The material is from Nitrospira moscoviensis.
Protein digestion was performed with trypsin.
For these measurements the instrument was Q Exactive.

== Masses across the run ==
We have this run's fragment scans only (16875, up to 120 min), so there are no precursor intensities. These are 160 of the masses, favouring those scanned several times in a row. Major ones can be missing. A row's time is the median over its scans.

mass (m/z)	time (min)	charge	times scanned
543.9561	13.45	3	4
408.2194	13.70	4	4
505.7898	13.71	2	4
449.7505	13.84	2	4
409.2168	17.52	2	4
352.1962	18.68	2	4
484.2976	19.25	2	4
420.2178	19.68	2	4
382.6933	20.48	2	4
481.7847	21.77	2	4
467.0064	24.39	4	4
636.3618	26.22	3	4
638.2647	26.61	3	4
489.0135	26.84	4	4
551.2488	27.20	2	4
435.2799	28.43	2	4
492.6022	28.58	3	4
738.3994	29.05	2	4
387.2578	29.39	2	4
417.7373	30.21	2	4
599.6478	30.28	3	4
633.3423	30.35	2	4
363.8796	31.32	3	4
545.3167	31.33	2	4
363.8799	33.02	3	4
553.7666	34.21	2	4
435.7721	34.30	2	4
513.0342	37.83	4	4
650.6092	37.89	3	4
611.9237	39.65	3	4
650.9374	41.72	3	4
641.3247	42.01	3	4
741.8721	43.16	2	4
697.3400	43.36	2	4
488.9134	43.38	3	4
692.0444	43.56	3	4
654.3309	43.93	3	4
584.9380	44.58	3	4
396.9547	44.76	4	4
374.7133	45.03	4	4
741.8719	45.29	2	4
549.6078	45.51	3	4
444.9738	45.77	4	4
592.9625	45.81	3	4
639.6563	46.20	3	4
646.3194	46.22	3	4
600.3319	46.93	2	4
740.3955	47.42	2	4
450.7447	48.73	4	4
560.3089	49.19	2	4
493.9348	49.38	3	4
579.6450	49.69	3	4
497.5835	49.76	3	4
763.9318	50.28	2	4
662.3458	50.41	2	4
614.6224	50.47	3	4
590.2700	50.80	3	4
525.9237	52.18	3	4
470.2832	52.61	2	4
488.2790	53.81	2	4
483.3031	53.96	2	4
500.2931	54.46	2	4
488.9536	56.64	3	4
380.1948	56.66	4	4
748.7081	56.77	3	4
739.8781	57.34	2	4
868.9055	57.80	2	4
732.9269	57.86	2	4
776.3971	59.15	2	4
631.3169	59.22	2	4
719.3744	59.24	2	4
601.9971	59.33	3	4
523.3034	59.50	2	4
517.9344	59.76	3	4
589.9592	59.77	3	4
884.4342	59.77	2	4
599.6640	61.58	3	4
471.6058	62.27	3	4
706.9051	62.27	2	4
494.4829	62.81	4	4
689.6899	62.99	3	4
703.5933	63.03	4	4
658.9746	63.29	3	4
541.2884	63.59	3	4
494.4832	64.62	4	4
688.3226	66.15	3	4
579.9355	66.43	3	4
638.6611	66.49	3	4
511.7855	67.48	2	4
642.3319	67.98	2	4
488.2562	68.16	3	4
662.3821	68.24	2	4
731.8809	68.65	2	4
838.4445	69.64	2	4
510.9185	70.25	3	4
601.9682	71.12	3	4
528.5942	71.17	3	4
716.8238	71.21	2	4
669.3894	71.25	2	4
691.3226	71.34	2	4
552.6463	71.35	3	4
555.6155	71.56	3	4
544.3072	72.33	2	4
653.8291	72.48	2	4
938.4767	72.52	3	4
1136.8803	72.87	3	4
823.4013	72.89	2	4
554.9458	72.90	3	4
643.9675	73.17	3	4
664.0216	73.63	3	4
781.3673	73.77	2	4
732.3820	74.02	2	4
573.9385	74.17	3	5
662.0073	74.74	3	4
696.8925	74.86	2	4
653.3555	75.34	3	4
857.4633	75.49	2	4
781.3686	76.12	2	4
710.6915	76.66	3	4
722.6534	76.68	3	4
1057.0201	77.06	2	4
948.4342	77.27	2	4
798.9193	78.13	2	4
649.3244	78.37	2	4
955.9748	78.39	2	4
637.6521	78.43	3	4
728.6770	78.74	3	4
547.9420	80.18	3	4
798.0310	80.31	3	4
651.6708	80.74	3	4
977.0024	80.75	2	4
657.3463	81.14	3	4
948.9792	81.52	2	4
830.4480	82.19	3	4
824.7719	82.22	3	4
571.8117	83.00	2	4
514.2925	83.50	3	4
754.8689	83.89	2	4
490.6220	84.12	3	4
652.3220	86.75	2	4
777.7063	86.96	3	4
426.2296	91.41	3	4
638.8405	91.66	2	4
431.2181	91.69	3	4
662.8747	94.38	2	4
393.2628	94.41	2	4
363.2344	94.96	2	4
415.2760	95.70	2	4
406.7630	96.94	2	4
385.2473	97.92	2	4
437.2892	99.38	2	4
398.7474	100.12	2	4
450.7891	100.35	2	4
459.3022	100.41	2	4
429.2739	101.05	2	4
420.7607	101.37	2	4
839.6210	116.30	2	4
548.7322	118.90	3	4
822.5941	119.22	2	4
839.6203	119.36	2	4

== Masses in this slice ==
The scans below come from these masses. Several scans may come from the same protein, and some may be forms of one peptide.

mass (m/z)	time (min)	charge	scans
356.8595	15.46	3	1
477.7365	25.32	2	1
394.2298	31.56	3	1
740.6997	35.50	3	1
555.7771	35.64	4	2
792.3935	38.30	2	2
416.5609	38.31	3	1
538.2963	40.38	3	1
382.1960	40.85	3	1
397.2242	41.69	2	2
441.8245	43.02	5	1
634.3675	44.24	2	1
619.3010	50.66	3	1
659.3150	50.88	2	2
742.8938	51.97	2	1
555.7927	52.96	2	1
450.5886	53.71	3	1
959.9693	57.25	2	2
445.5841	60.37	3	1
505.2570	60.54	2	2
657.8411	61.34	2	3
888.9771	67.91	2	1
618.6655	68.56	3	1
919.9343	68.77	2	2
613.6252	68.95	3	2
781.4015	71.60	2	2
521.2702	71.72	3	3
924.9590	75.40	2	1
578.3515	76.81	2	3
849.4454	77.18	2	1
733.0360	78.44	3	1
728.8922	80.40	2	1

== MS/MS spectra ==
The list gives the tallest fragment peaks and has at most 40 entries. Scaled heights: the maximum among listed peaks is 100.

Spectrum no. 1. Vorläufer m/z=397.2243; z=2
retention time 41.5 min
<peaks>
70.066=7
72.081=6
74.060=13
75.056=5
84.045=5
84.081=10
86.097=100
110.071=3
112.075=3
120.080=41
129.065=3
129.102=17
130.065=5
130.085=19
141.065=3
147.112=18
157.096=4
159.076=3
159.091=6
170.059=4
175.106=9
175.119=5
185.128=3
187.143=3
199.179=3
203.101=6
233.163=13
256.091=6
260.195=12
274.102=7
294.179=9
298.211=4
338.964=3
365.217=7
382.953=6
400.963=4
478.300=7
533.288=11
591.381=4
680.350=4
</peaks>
Call: LFGTDLK
Probability correct: 95%
Other candidates: none
Annotation:
* 74.06 = Imm-T
* 84.08 = Imm-K-NH3
* 86.10 = Imm-L/I
* 120.08 = Imm-F
* 129.10 = y1-H2O
* 130.09 = y1-NH3
* 141.07 = internal-GT-H2O
* 147.11 = y1
* 159.08 = internal-GT
* 233.16 = a2
* 256.09 = internal-GTD-H2O
* 260.20 = y2
* 274.10 = internal-GTD
* 533.29 = y5
* 680.35 = y6

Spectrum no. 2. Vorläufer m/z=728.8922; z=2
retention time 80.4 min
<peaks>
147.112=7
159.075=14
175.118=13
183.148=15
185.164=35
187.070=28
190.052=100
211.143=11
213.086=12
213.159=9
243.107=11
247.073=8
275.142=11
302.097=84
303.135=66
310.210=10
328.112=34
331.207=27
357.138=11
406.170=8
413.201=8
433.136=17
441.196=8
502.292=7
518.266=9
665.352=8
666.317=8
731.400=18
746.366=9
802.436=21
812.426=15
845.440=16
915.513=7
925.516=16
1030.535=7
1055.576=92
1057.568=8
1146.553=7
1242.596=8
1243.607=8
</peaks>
Call: [+42.0106]-M[+15.9949]LVPIVVEQTNR
Probability correct: 99%
Other candidates: none
Annotation:
* 175.12 = y1
* 190.05 = b1
* 275.14 = a2
* 303.14 = b2
* 310.21 = internal-LVP
* 518.27 = y4
* 746.37 = y6
* 845.44 = y7
* 1055.58 = y9
Another precursor seems to contribute: DADMVIFYNQIK (2+, m/z 728.86): y1 147.11, b2 187.07, b3 302.10, b4 433.14, y4 502.29, y5 665.35, y6 812.43

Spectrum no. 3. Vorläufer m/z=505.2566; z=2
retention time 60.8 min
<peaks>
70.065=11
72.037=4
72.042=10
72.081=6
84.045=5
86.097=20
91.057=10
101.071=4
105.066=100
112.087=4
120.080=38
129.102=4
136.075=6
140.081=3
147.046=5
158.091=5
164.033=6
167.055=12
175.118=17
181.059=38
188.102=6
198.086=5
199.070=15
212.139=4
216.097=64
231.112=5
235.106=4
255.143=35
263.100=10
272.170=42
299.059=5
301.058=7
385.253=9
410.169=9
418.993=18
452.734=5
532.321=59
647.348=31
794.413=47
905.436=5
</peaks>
Call: SQFDFIPR
Probability correct: 99%
Other candidates: none
Annotation:
* 70.07 = Imm-P
* 84.05 = Imm-Q-NH3
* 86.10 = Imm-L/I
* 101.07 = Imm-Q
* 112.09 = Imm-R-NH3
* 120.08 = Imm-F
* 158.09 = y1-NH3
* 175.12 = y1
* 188.10 = a2
* 198.09 = b2-H2O
* 199.07 = b2-NH3
* 216.10 = b2
* 235.11 = internal-FD-CO
* 255.14 = y2-NH3
* 263.10 = internal-FD
* 272.17 = y2
* 385.25 = y3
* 410.17 = internal-FDF
* 452.73 = y7-H2O^2
* 532.32 = y4
* 647.35 = y5
* 794.41 = y6

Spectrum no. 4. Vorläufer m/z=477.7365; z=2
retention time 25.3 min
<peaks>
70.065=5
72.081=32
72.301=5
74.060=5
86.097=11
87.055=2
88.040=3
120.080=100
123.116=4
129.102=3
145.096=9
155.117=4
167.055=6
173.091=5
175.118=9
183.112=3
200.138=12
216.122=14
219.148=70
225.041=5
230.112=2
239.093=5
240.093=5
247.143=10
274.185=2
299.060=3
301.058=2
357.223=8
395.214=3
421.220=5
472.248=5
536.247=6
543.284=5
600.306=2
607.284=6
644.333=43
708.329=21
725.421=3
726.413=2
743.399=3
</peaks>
Call: FVTADM[+15.9949]VR
Probability correct: 99%
Other candidates: none
Annotation:
* 72.08 = Imm-V
* 74.06 = Imm-T
* 88.04 = Imm-D
* 120.08 = Imm-F
* 145.10 = internal-TA-CO
* 173.09 = internal-TA
* 175.12 = y1
* 219.15 = a2
* 247.14 = b2
* 274.19 = y2
* 357.22 = y3-CH4SO
* 421.22 = y3
* 472.25 = y4-CH4SO
* 536.25 = y4
* 543.28 = y5-CH4SO
* 607.28 = y5
* 644.33 = y6-CH4SO
* 708.33 = y6
* 743.40 = y7-CH4SO

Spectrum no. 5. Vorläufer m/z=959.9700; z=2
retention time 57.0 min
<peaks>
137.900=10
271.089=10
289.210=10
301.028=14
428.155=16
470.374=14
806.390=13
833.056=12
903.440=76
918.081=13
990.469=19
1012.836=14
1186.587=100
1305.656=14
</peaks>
Call: SSMTGVGLPVSPPTSAESSK
Probability correct: 60%
Other candidates: none
Annotation:
* 806.39 = y8
* 903.44 = y9
* 990.47 = y10
* 1186.59 = y12

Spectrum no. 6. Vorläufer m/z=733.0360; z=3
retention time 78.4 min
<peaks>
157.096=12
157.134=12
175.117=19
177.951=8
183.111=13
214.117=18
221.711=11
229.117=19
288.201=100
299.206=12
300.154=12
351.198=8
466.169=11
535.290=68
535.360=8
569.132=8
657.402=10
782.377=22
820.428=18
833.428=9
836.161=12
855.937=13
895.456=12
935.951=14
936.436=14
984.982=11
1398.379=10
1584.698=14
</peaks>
Call: GVGIC[+57.0215]AGLDAVDPDRLAGGDLR
Probability correct: 90%
Other candidates: none
Annotation:
* 157.10 = b2
* 175.12 = y1
* 214.12 = b3
* 229.12 = internal-LD
* 288.20 = y2
* 300.15 = internal-LDA
* 351.20 = y7^2
* 535.29 = y10^2
* 820.43 = y16^2
* 855.94 = y17^2
* 935.95 = y18^2

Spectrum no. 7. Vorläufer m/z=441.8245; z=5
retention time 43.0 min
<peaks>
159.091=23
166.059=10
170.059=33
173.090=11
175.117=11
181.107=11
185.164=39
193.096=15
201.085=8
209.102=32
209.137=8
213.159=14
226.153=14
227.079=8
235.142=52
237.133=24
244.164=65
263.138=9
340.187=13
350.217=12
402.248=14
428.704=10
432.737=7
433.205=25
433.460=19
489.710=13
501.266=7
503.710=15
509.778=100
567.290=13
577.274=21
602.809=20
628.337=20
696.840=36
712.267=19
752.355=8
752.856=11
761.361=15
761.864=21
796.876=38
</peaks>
Call: YVIVHAEGMADHPRPELGGR isolated at M+1
Probability correct: 99%
Other candidates: none
Annotation:
* 173.09 = internal-AE-CO
* 175.12 = y1
* 181.11 = internal-HA-CO
* 185.16 = internal-VI-CO
* 201.09 = internal-AE
* 209.10 = internal-HA
* 209.14 = internal-VH-CO
* 213.16 = internal-VI
* 235.14 = a2
* 237.13 = internal-VH
* 263.14 = b2
* 340.19 = y9^3
* 350.22 = internal-IVH
* 402.25 = y4
* 432.74 = y8-NH3^2
* 501.27 = y9-NH3^2
* 509.78 = y9^2
* 567.29 = y10^2
* 577.27 = y16^3
* 602.81 = y11^2
* 628.34 = y6
* 696.84 = y13^2
* 752.36 = y14-H2O^2
* 752.86 = y14-H2O^2 iso1
* 761.36 = y14^2
* 761.86 = y14^2 iso1
* 796.88 = y15^2

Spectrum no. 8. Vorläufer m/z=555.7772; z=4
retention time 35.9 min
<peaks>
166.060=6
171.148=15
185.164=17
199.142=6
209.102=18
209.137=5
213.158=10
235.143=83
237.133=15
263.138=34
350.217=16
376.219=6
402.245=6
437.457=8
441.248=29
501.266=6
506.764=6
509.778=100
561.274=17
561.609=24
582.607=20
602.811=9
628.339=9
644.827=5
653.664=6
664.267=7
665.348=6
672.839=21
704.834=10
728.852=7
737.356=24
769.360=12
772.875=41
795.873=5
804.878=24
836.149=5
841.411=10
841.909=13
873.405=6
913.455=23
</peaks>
Call: YVIVHAEGM[+15.9949]ADHPRPELGGR
Probability correct: 99%
Other candidates: none
Annotation:
* 185.16 = internal-VI-CO
* 209.10 = internal-HA
* 209.14 = internal-VH-CO
* 213.16 = internal-VI
* 235.14 = a2
* 237.13 = internal-VH
* 263.14 = b2
* 350.22 = internal-IVH
* 376.22 = b3
* 402.25 = y4
* 441.25 = y8^2
* 501.27 = y9-NH3^2
* 509.78 = y9^2
* 582.61 = y16^3
* 602.81 = y11^2
* 628.34 = y6
* 672.84 = y13-CH4SO^2
* 704.83 = y13^2
* 737.36 = y14-CH4SO^2
* 769.36 = y14^2
* 772.88 = y15-CH4SO^2
* 795.87 = y15-H2O^2
* 804.88 = y15^2
* 841.41 = y16-CH4SO^2
* 841.91 = y16-CH4SO^2 iso1
* 873.41 = y16^2

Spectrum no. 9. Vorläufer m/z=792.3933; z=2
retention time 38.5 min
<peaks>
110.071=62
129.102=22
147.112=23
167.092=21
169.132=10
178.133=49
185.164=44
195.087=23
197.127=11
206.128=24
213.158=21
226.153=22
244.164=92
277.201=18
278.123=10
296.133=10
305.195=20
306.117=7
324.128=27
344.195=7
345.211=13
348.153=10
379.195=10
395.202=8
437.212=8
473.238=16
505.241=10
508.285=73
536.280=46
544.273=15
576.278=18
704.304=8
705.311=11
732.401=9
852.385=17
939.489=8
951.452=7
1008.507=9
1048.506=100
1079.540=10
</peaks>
Call: LVEGHPVFEAC[+57.0215]TPK
Probability correct: 99%
Other candidates: none
Annotation:
* 110.07 = Imm-H
* 129.10 = y1-H2O
* 147.11 = y1
* 167.09 = internal-GH-CO
* 169.13 = internal-PV-CO
* 185.16 = a2
* 195.09 = internal-GH
* 197.13 = internal-PV
* 213.16 = b2
* 226.15 = y2-H2O
* 244.16 = y2
* 306.12 = internal-EGH-H2O
* 324.13 = internal-EGH
* 344.20 = internal-PVF
* 345.21 = y3
* 348.15 = internal-FEA
* 473.24 = internal-PVFE
* 505.24 = y4
* 508.29 = a5
* 536.28 = b5
* 544.27 = internal-PVFEA
* 576.28 = y5
* 704.30 = internal-PVFEAC[+57.0215]
* 732.40 = b7
* 852.39 = y7
* 951.45 = y8
* 1008.51 = b9
* 1048.51 = y9
* 1079.54 = b10

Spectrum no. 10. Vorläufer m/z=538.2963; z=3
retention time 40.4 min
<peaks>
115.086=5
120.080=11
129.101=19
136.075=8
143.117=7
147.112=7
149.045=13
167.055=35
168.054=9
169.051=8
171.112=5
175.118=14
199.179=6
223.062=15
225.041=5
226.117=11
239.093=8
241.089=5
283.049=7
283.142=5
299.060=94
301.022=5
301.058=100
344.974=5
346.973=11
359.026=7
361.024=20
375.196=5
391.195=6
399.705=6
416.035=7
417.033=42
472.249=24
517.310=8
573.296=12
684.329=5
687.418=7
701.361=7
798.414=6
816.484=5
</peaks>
Call: KAAFVLGAGPQTPAER
Probability correct: 99%
Other candidates: none
Annotation:
* 120.08 = Imm-F
* 175.12 = y1
* 375.20 = y3
* 391.20 = y7-NH3^2
* 399.71 = y7^2
* 472.25 = y4
* 517.31 = b5
* 573.30 = y5
* 684.33 = y6-NH3
* 687.42 = b7
* 701.36 = y6
* 798.41 = y7

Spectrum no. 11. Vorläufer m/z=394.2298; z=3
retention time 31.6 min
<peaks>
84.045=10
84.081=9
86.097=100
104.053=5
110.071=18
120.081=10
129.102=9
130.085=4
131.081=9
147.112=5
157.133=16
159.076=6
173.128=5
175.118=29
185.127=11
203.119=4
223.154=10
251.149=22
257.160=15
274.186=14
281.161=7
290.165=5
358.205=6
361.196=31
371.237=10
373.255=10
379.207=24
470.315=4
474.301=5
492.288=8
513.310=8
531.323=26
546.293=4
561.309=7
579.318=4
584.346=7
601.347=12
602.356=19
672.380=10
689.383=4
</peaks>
Call: HLQLSAGTVVR
Probability correct: 99%
Other candidates: none
Annotation:
* 84.05 = Imm-Q-NH3
* 86.10 = Imm-L/I
* 110.07 = Imm-H
* 131.08 = internal-SA-CO
* 159.08 = internal-SA
* 175.12 = y1
* 223.15 = a2
* 251.15 = b2
* 257.16 = y2-NH3
* 274.19 = y2
* 281.16 = b5-H2O^2
* 290.17 = b5^2
* 361.20 = b3-H2O
* 373.26 = y3
* 379.21 = b3
* 474.30 = y4
* 492.29 = b4
* 513.31 = y5-H2O
* 531.32 = y5
* 561.31 = b5-H2O
* 579.32 = b5
* 584.35 = y6-H2O
* 602.36 = y6
* 689.38 = y7

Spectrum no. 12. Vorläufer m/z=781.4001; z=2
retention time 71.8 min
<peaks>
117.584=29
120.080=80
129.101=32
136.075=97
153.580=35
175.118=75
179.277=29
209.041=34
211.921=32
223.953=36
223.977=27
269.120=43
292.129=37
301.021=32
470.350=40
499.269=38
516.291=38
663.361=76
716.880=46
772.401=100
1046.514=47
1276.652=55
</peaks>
Call: ERLEEIEFPPFR
Probability correct: 90%
Other candidates: none
Annotation:
* 120.08 = Imm-F
* 175.12 = y1
* 269.12 = b2-NH3
* 499.27 = y4-NH3
* 516.29 = y4
* 663.36 = y5
* 716.88 = y11^2
* 772.40 = p-H2O^2
* 1046.51 = b8
* 1276.65 = y10

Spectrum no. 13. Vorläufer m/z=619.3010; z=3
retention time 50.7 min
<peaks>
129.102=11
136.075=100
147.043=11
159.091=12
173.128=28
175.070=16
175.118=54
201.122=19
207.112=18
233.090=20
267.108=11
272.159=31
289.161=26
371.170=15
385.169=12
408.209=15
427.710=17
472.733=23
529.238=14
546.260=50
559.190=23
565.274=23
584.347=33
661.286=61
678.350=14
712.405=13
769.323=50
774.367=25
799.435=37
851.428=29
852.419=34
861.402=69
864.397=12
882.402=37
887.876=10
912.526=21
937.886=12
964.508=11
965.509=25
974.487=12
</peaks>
Call: C[+57.0215]SSHSPLLISIDQEGGR
Probability correct: 99%
Other candidates: none
Annotation:
* 173.13 = internal-IS-CO
* 175.07 = internal-SS
* 175.12 = y1
* 201.12 = internal-IS
* 289.16 = y3
* 385.17 = b7^2
* 529.24 = y5-NH3
* 546.26 = y5
* 559.19 = b5
* 661.29 = y6
* 769.32 = b7
* 774.37 = y7
* 861.40 = y8
* 864.40 = b8-H2O
* 882.40 = b8
* 974.49 = y9
Another precursor seems to contribute: AEHNLIHELSGAPALQR (3+, m/z 619.33): b5 565.27, y5 584.35, b6 678.35, y7 712.41, y8 799.44, y9 912.53

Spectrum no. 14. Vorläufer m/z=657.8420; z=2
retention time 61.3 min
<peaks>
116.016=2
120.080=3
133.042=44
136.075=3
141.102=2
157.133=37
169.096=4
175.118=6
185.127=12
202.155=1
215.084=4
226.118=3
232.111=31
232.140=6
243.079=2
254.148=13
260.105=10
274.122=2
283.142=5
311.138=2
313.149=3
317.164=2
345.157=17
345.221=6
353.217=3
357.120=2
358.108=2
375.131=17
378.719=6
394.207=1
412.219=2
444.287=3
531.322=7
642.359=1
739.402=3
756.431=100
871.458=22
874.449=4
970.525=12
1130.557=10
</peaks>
Call: AIC[+57.0215]VDPQSVLGR
Probability correct: 99%
Other candidates: none
Annotation:
* 133.04 = Imm-C(cam)
* 157.13 = a2
* 175.12 = y1
* 185.13 = b2
* 226.12 = internal-PQ
* 232.11 = internal-C[+57.0215]V-CO
* 232.14 = y2
* 260.11 = internal-C[+57.0215]V
* 274.12 = internal-IC[+57.0215]
* 313.15 = internal-PQS
* 317.16 = a3
* 345.16 = b3
* 345.22 = y3
* 375.13 = internal-C[+57.0215]VD
* 378.72 = y7^2
* 412.22 = internal-PQSV
* 444.29 = y4
* 531.32 = y5
* 642.36 = y6-NH3
* 739.40 = y7-NH3
* 756.43 = y7
* 871.46 = y8
* 970.53 = y9
* 1130.56 = y10

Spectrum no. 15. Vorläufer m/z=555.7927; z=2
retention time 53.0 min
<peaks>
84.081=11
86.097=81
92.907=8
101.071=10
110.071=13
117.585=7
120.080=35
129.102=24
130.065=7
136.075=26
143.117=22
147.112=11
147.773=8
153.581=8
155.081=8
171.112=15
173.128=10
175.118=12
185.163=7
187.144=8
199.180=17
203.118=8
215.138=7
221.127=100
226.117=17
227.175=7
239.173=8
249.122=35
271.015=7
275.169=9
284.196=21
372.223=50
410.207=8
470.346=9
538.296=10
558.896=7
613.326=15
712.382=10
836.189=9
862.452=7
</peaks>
Call: TFLETFPQK
Probability correct: 98%
Other candidates: none
Annotation:
* 84.08 = Imm-K-NH3
* 86.10 = Imm-L/I
* 101.07 = Imm-Q
* 120.08 = Imm-F
* 129.10 = y1-H2O
* 147.11 = y1
* 221.13 = a2
* 226.12 = internal-PQ
* 249.12 = b2
* 275.17 = y2
* 372.22 = y3
* 862.45 = y7

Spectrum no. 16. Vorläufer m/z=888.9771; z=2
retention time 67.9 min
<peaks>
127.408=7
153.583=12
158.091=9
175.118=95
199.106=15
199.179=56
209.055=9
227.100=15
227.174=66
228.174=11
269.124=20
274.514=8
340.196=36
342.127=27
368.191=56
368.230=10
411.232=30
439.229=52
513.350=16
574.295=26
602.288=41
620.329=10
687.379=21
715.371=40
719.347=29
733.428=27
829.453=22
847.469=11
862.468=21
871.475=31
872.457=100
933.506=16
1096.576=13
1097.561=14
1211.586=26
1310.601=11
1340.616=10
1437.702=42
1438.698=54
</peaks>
Call: ILLPEDYAEGYPLRK
Probability correct: 99%
Other candidates: none
Annotation:
* 199.18 = a2
* 227.17 = b2
* 342.13 = internal-PED
* 513.35 = y4
* 719.35 = y12^2
* 733.43 = y6
* 862.47 = y7
* 933.51 = y8
* 1096.58 = y9
* 1211.59 = y10
* 1340.62 = y11
* 1437.70 = y12
* 1438.70 = y12 iso1

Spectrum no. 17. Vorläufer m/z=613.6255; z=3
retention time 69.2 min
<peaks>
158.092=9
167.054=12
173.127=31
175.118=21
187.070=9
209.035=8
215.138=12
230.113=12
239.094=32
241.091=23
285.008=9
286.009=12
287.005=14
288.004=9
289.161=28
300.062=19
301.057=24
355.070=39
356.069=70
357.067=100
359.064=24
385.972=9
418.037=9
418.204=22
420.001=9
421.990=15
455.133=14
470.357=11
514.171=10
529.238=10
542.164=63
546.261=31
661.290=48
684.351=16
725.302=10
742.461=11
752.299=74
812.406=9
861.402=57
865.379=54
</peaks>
Against scan 13, this peptide measures about 17.03 Da lighter. Shared peaks include scan 13's y1, y3, y5, y6 and y8. Moved by the same mass: that scan's b5 to 542.16, b7 to 752.30, b8 to 865.38.
Call: C[+39.9949]SSHSPLLISIDQEGGR
Probability correct: 70%
Other candidates: none
Annotation:
* 158.09 = y1-NH3
* 175.12 = y1
* 187.07 = internal-EG
* 289.16 = y3
* 300.06 = b3-H2O
* 418.20 = y4
* 455.13 = b4
* 514.17 = a5
* 529.24 = y5-NH3
* 542.16 = b5
* 546.26 = y5
* 661.29 = y6
* 684.35 = y13-NH3^2
* 752.30 = b7
* 861.40 = y8
* 865.38 = b8

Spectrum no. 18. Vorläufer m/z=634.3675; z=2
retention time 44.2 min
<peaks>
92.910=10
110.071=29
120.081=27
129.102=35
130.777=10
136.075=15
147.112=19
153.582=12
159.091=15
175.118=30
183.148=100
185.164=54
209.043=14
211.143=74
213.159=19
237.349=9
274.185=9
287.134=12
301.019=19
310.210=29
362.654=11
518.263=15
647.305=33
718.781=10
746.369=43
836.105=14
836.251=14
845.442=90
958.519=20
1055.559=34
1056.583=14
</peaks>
Relative to scan 2, this peptide measures about 189.05 Da lighter. Recurring here: that scan's y1, y4, y6 and y7.
Call: LVPIVVEQTNR
Probability correct: 99%
Other candidates: none
Annotation:
* 175.12 = y1
* 185.16 = a2
* 213.16 = b2
* 310.21 = b3
* 518.26 = y4
* 647.31 = y5
* 746.37 = y6
* 845.44 = y7
* 958.52 = y8

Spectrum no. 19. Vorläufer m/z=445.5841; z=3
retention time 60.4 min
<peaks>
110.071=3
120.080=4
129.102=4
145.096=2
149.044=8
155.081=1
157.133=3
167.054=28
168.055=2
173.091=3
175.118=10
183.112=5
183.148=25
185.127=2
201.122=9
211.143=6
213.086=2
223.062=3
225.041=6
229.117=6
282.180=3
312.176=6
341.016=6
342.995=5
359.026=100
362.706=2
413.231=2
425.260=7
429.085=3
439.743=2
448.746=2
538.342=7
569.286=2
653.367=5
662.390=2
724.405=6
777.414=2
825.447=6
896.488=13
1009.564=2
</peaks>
Call: IDPIATADLLHR
Probability correct: 99%
Other candidates: none
Annotation:
* 110.07 = Imm-H
* 175.12 = y1
* 201.12 = a2
* 229.12 = b2
* 282.18 = internal-PIA
* 312.18 = y2
* 362.71 = y6^2
* 413.23 = y7^2
* 425.26 = y3
* 439.74 = y8-H2O^2
* 448.75 = y8^2
* 538.34 = y4
* 569.29 = internal-PIATAD
* 653.37 = y5
* 724.41 = y6
* 825.45 = y7
* 896.49 = y8
* 1009.56 = y9

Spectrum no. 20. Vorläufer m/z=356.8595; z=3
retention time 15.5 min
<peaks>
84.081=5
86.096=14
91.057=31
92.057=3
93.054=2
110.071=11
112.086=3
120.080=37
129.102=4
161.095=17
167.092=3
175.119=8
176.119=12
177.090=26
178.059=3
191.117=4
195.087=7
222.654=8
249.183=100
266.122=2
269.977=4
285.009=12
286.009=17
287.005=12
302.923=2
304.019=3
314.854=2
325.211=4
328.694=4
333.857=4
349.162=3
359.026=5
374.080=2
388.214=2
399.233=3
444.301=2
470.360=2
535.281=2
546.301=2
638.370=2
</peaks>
Call: FAGHPDLRR
Probability correct: 80%
Other candidates: none
Annotation:
* 86.10 = Imm-L/I
* 110.07 = Imm-H
* 112.09 = Imm-R-NH3
* 120.08 = Imm-F
* 175.12 = y1
* 191.12 = a2
* 222.65 = y3^2
* 266.12 = internal-AGH
* 328.69 = y5^2
* 388.21 = y6-H2O^2
* 444.30 = y3
* 638.37 = y5-H2O

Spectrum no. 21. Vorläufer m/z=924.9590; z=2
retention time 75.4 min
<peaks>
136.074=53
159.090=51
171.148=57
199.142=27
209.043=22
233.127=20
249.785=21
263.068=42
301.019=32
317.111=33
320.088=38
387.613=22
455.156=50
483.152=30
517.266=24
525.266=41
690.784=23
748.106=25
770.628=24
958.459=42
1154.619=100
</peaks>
Call: DM[+15.9949]GYLVPLDAQINNAAK
Probability correct: 90%
Other candidates: none
Annotation:
* 136.07 = Imm-Y
* 263.07 = b2
* 320.09 = b3
* 455.16 = a4
* 483.15 = b4
* 517.27 = y5
* 525.27 = internal-PLDAQ
* 1154.62 = y11

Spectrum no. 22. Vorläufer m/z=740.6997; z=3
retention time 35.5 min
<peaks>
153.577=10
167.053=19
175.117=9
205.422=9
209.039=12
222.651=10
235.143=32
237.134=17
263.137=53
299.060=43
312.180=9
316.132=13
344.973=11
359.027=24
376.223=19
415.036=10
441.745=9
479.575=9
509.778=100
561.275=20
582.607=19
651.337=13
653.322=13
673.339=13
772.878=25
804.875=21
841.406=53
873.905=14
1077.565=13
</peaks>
The same neutral mass as scan 8, at another charge and at about the same time. Shared peaks include that scan's b2, b3, y9^2 and y15^2.
Call: YVIVHAEGM[+15.9949]ADHPRPELGGR
Probability correct: 90%
Other candidates: none
Annotation:
* 175.12 = y1
* 235.14 = a2
* 263.14 = b2
* 376.22 = b3
* 509.78 = y9^2
* 653.32 = y18^3
* 772.88 = y15-CH4SO^2
* 804.88 = y15^2

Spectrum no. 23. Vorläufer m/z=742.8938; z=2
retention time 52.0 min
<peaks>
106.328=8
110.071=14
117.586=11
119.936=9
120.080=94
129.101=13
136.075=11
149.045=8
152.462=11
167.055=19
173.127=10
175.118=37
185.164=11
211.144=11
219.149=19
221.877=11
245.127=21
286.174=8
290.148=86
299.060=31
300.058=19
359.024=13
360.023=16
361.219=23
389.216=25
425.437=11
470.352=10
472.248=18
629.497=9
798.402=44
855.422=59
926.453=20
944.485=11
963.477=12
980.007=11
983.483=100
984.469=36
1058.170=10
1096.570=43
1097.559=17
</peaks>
Against scan 10, this peptide measures about 128.09 Da lighter. Recurring here: that scan's y1, y4 and y7. Shifted by that mass: scan 10's b5 to 389.22 (b4 here).
Call: AAFVLGAGPQTPAER
Probability correct: 99%
Other candidates: none
Annotation:
* 120.08 = Imm-F
* 175.12 = y1
* 290.15 = b3
* 361.22 = a4
* 389.22 = b4
* 472.25 = y4
* 798.40 = y7
* 855.42 = y8
* 926.45 = y9
* 983.48 = y10
* 1096.57 = y11

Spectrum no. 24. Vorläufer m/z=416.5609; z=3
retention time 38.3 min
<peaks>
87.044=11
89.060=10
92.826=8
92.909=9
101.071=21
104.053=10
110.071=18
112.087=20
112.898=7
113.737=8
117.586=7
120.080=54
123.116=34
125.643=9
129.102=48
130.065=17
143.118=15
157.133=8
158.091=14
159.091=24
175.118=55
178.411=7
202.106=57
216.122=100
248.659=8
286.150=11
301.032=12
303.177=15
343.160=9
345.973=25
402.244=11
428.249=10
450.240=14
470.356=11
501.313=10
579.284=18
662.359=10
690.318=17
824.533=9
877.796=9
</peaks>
Call: LKDALQEFQR
Probability correct: 98%
Other candidates: none
Annotation:
* 101.07 = Imm-Q
* 112.09 = Imm-R-NH3
* 120.08 = Imm-F
* 158.09 = y1-NH3
* 175.12 = y1
* 286.15 = y2-NH3
* 303.18 = y2
* 428.25 = b4
* 450.24 = y3
* 579.28 = y4
* 690.32 = y5-NH3

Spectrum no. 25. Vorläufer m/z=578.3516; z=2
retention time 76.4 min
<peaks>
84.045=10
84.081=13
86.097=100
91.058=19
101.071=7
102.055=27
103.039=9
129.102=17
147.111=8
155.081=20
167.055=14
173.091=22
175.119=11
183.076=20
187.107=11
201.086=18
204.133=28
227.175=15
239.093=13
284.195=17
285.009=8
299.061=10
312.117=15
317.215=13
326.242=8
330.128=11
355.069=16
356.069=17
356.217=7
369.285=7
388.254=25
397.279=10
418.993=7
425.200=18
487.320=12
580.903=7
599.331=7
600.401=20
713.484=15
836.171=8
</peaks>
Call: EAELLLVAIGK
Probability correct: 99%
Other candidates: none
Annotation:
* 84.05 = Imm-E-H2O
* 84.08 = Imm-K-NH3
* 86.10 = Imm-L/I
* 102.06 = a1
* 129.10 = y1-H2O
* 147.11 = y1
* 173.09 = a2
* 183.08 = b2-H2O
* 187.11 = y2-NH3
* 201.09 = b2
* 204.13 = y2
* 227.18 = internal-LL
* 284.20 = internal-LVA
* 312.12 = b3-H2O
* 317.22 = y3
* 326.24 = internal-LLV
* 330.13 = b3
* 356.22 = internal-ELL
* 388.25 = y4
* 397.28 = internal-LLVA
* 425.20 = b4-H2O
* 487.32 = y5
* 600.40 = y6
* 713.48 = y7

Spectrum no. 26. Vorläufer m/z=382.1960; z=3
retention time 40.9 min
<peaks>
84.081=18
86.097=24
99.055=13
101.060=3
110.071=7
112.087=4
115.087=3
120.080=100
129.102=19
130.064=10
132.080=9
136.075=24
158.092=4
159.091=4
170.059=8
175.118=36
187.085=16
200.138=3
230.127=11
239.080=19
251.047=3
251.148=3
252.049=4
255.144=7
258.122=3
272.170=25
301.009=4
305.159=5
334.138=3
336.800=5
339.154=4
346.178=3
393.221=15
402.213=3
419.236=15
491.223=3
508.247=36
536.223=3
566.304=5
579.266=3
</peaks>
Call: AKTDYFFPR
Probability correct: 99%
Other candidates: none
Annotation:
* 84.08 = Imm-K-NH3
* 112.09 = Imm-R-NH3
* 120.08 = Imm-F
* 136.08 = Imm-Y
* 158.09 = y1-NH3
* 175.12 = y1
* 200.14 = b2
* 255.14 = y2-NH3
* 272.17 = y2
* 402.21 = y3-NH3
* 419.24 = y3
* 566.30 = y4
* 579.27 = b5

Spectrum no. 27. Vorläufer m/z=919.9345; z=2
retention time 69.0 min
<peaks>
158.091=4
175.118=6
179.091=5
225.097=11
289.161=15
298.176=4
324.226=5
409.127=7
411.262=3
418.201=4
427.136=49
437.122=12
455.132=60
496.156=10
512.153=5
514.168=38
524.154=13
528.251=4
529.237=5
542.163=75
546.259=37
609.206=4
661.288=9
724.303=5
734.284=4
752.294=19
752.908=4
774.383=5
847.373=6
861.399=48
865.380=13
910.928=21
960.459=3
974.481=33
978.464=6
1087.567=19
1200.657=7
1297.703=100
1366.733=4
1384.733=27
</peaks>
Relative to scan 13, this peptide measures about 17.03 Da lighter. Shared peaks include that scan's y1, y3, y5, y6, y8 and y9. Moved by the same mass: scan 13's b5 to 542.16, b7 to 752.29, b8 to 865.38.
Call: C[+39.9949]SSHSPLLISIDQEGGR
Probability correct: 70%
Other candidates: none
Annotation:
* 158.09 = y1-NH3
* 175.12 = y1
* 225.10 = internal-SH
* 289.16 = y3
* 298.18 = internal-SPL
* 324.23 = internal-PLL
* 418.20 = y4
* 427.14 = a4
* 437.12 = b4-H2O
* 455.13 = b4
* 514.17 = a5
* 524.15 = b5-H2O
* 528.25 = y5-H2O
* 529.24 = y5-NH3
* 542.16 = b5
* 546.26 = y5
* 661.29 = y6
* 724.30 = a7
* 734.28 = b7-H2O
* 752.29 = b7
* 847.37 = b8-H2O
* 861.40 = y8
* 865.38 = b8
* 910.93 = p-H2O^2
* 960.46 = b9-H2O
* 974.48 = y9
* 978.46 = b9
* 1087.57 = y10
* 1200.66 = y11
* 1297.70 = y12
* 1366.73 = y13-H2O
* 1384.73 = y13

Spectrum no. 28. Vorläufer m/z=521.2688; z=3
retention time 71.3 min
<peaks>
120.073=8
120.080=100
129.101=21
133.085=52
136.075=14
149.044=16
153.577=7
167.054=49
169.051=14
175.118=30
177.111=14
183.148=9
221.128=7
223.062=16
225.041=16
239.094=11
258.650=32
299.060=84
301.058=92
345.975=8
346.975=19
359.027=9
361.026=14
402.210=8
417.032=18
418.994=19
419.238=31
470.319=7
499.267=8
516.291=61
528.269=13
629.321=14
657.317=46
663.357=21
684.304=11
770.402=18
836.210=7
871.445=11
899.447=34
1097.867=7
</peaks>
The same neutral mass as scan 12, in a different charge state. The peaks in common include that scan's y1, y4 and y5.
Call: ERLEEIEFPPFR
Probability correct: 99%
Other candidates: none
Annotation:
* 120.08 = Imm-F
* 175.12 = y1
* 258.65 = y4^2
* 402.21 = y3-NH3
* 419.24 = y3
* 499.27 = y4-NH3
* 516.29 = y4
* 528.27 = b4
* 629.32 = a5
* 657.32 = b5
* 663.36 = y5
* 770.40 = b6
* 871.45 = a7
* 899.45 = b7

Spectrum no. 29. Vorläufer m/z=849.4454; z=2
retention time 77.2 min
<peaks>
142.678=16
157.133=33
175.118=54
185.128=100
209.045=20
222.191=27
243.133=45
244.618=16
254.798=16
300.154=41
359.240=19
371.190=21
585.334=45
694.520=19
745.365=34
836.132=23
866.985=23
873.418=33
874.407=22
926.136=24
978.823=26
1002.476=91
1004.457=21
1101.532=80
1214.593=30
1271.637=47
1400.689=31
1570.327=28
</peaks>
Call: AILEGLVEQC[+57.0215]PELAR
Probability correct: 99%
Other candidates: none
Annotation:
* 157.13 = a2
* 175.12 = y1
* 185.13 = b2
* 243.13 = internal-LE
* 300.15 = internal-LEG
* 359.24 = y3
* 585.33 = y5
* 745.37 = y6
* 873.42 = y7
* 1002.48 = y8
* 1101.53 = y9
* 1271.64 = y11
* 1400.69 = y12

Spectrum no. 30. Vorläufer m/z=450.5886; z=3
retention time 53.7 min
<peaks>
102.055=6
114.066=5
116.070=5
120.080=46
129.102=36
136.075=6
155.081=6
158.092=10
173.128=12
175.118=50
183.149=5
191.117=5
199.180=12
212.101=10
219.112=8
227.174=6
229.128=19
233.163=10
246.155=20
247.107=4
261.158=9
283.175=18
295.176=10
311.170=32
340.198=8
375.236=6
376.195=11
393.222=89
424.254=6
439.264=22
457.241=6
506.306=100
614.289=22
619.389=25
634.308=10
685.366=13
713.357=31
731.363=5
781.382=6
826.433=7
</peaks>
Call: EYKPGGVILFAR
Probability correct: 90%
Other candidates: none
Annotation:
* 102.06 = a1
* 120.08 = Imm-F
* 136.08 = Imm-Y
* 155.08 = internal-PG
* 158.09 = y1-NH3
* 175.12 = y1
* 191.12 = internal-FA-CO
* 199.18 = internal-IL-CO
* 212.10 = internal-PGG
* 219.11 = internal-FA
* 227.17 = internal-IL
* 229.13 = y2-NH3
* 233.16 = internal-LF-CO
* 246.16 = y2
* 261.16 = internal-LF
* 283.18 = internal-KPG
* 311.17 = internal-PGGV
* 340.20 = internal-KPGG
* 376.20 = y3-NH3
* 393.22 = y3
* 424.25 = internal-PGGVI
* 506.31 = y4
* 614.29 = b6-H2O
* 619.39 = y5
* 713.36 = b7-H2O
* 731.36 = b7
* 826.43 = b8-H2O

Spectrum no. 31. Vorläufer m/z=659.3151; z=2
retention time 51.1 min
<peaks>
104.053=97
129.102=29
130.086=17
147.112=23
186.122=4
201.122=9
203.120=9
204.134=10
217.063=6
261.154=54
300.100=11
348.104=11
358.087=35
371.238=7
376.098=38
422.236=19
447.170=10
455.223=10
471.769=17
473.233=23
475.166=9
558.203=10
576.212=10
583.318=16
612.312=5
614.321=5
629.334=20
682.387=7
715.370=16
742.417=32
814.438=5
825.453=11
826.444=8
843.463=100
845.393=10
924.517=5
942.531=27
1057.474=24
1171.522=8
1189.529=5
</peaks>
Call: C[+39.9949]TMVTLRPDGGK
Probability correct: 70%
Other candidates: none
Annotation:
* 104.05 = Imm-M
* 129.10 = y1-H2O
* 130.09 = y1-NH3
* 147.11 = y1
* 186.12 = y2-H2O
* 201.12 = internal-VT
* 204.13 = y2
* 217.06 = a2
* 261.15 = y3
* 348.10 = a3
* 358.09 = b3-H2O
* 371.24 = internal-TLR
* 376.10 = b3
* 422.24 = y8^2
* 447.17 = a4
* 455.22 = y5-H2O
* 471.77 = y9^2
* 473.23 = y5
* 475.17 = b4
* 558.20 = b5-H2O
* 576.21 = b5
* 612.31 = y6-NH3
* 629.33 = y6
* 742.42 = y7
* 825.45 = y8-H2O
* 826.44 = y8-NH3
* 843.46 = y8
* 845.39 = b7
* 924.52 = y9-H2O
* 942.53 = y9
* 1057.47 = b9
* 1171.52 = b11

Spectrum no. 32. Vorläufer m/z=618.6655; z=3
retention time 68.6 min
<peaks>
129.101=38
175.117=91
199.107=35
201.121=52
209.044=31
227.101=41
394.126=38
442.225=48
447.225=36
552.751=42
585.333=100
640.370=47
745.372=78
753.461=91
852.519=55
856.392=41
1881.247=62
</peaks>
Compared with scan 29, this peptide measures about 156.10 Da heavier. Shared peaks include scan 29's y1, y5 and y6.
Call: RAILEGLVEQC[+57.0215]PELAR
Probability correct: 90%
Other candidates: none
Annotation:
* 175.12 = y1
* 199.11 = internal-PE-CO
* 227.10 = internal-PE
* 585.33 = y5
* 640.37 = b6
* 745.37 = y6
* 753.46 = b7
* 852.52 = b8
* 856.39 = y7-NH3

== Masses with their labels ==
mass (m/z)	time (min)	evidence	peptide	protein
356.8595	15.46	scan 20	FAGHPDLRR (uncertain)	nuoCD, if the peptide is right
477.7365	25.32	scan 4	FVTADM[+15.9949]VR	folD
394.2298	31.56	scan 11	HLQLSAGTVVR	Uncharacterized protein (A0A0K2GAE9)
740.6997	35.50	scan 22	YVIVHAEGM[+15.9949]ADHPRPELGGR	apgM
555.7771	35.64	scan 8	YVIVHAEGM[+15.9949]ADHPRPELGGR	apgM
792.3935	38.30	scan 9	LVEGHPVFEAC[+57.0215]TPK	folD
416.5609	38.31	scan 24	LKDALQEFQR	Uncharacterized protein (A0A0K2GIS9)
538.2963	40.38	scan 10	KAAFVLGAGPQTPAER	Peptidase C14 caspase domain-containing protein (A0A0K2GFF4)
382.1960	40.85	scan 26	AKTDYFFPR	Putative Quinol-cytochrome c reductase, cytochrome b subunit (A0A0K2G872)
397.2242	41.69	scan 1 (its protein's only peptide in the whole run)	LFGTDLK	Putative Heavy metal efflux pump, CzcA family, Acriflavine resistance protein B (A0A0K2GCY9) (rests on one peptide)
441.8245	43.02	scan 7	YVIVHAEGMADHPRPELGGR isolated at M+1	apgM
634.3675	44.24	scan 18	LVPIVVEQTNR	clpP
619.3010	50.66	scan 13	C[+57.0215]SSHSPLLISIDQEGGR	nagZ
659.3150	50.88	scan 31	C[+39.9949]TMVTLRPDGGK (uncertain)	apgM, if the peptide is right
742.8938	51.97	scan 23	AAFVLGAGPQTPAER	Peptidase C14 caspase domain-containing protein (A0A0K2GFF4)
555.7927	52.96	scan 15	TFLETFPQK	nuoCD
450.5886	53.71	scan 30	EYKPGGVILFAR	nagZ
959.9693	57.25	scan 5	SSMTGVGLPVSPPTSAESSK (uncertain)	Uncharacterized protein (A0A0K2GIS9), if the peptide is right
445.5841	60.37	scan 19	IDPIATADLLHR	Uncharacterized protein (A0A0K2GAE9)
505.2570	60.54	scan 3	SQFDFIPR	nuoCD
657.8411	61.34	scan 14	AIC[+57.0215]VDPQSVLGR	apgM
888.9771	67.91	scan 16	ILLPEDYAEGYPLRK	nuoCD
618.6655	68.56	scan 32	RAILEGLVEQC[+57.0215]PELAR	Uncharacterized protein (A0A0K2GAE9)
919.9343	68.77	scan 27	C[+39.9949]SSHSPLLISIDQEGGR (uncertain)	nagZ, if the peptide is right
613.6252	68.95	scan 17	C[+39.9949]SSHSPLLISIDQEGGR (uncertain)	nagZ, if the peptide is right
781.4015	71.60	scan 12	ERLEEIEFPPFR	nagZ
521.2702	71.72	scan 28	ERLEEIEFPPFR	nagZ
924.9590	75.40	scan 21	DM[+15.9949]GYLVPLDAQINNAAK	Peptidase C14 caspase domain-containing protein (A0A0K2GFF4)
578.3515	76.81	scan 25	EAELLLVAIGK	folD
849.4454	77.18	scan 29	AILEGLVEQC[+57.0215]PELAR	Uncharacterized protein (A0A0K2GAE9)
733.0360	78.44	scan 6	GVGIC[+57.0215]AGLDAVDPDRLAGGDLR	apgM
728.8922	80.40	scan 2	[+42.0106]-M[+15.9949]LVPIVVEQTNR	clpP

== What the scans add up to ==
- Scans 2 and 18: 2 peptides of ATP-dependent Clp protease proteolytic subunit (clpP, A0A0K2G6Z7). These scans cover residues 1-12 of its 210 residues.
- Scans 3, 15 and 16: 3 peptides of NADH-quinone oxidoreductase, subunits C and D (nuoCD, A0A0K2G8R0). These scans cover residues 132-146, 157-164 and 366-374 of its 583 residues. Scan 20 may belong here too.
- Scans 4, 9 and 25: 3 peptides of Bifunctional protein FolD (folD, A0A0K2G8C4). These scans cover residues 131-144, 202-212 and 215-222 of its 286 residues.
- Scans 6, 7, 8, 14 and 22: 3 peptides of Putative 2,3-bisphosphoglycerate-independent phosphoglycerate mutase (apgM, A0A0K2GIS0). These scans cover residues 3-22, 171-182 and 261-282 of its 403 residues. Scan 31 may belong here too.
- Scans 10, 21 and 23: 3 peptides of Peptidase C14 caspase domain-containing protein (NITMOv2_3180, A0A0K2GFF4). These scans cover residues 129-145 and 282-297 of its 457 residues.
- Scans 11, 19, 29 and 32: 4 peptides of Uncharacterized protein (NITMOv2_1432, A0A0K2GAE9). These scans cover residues 107-129 and 200-215 of its 337 residues.
- Scans 12, 13, 28 and 30: 3 peptides of Beta-N-acetylglucosaminidase (nagZ, A0A0K2G6R4). These scans cover residues 31-42, 60-76 and 194-205 of its 367 residues. Scans 17 and 27 may belong here too.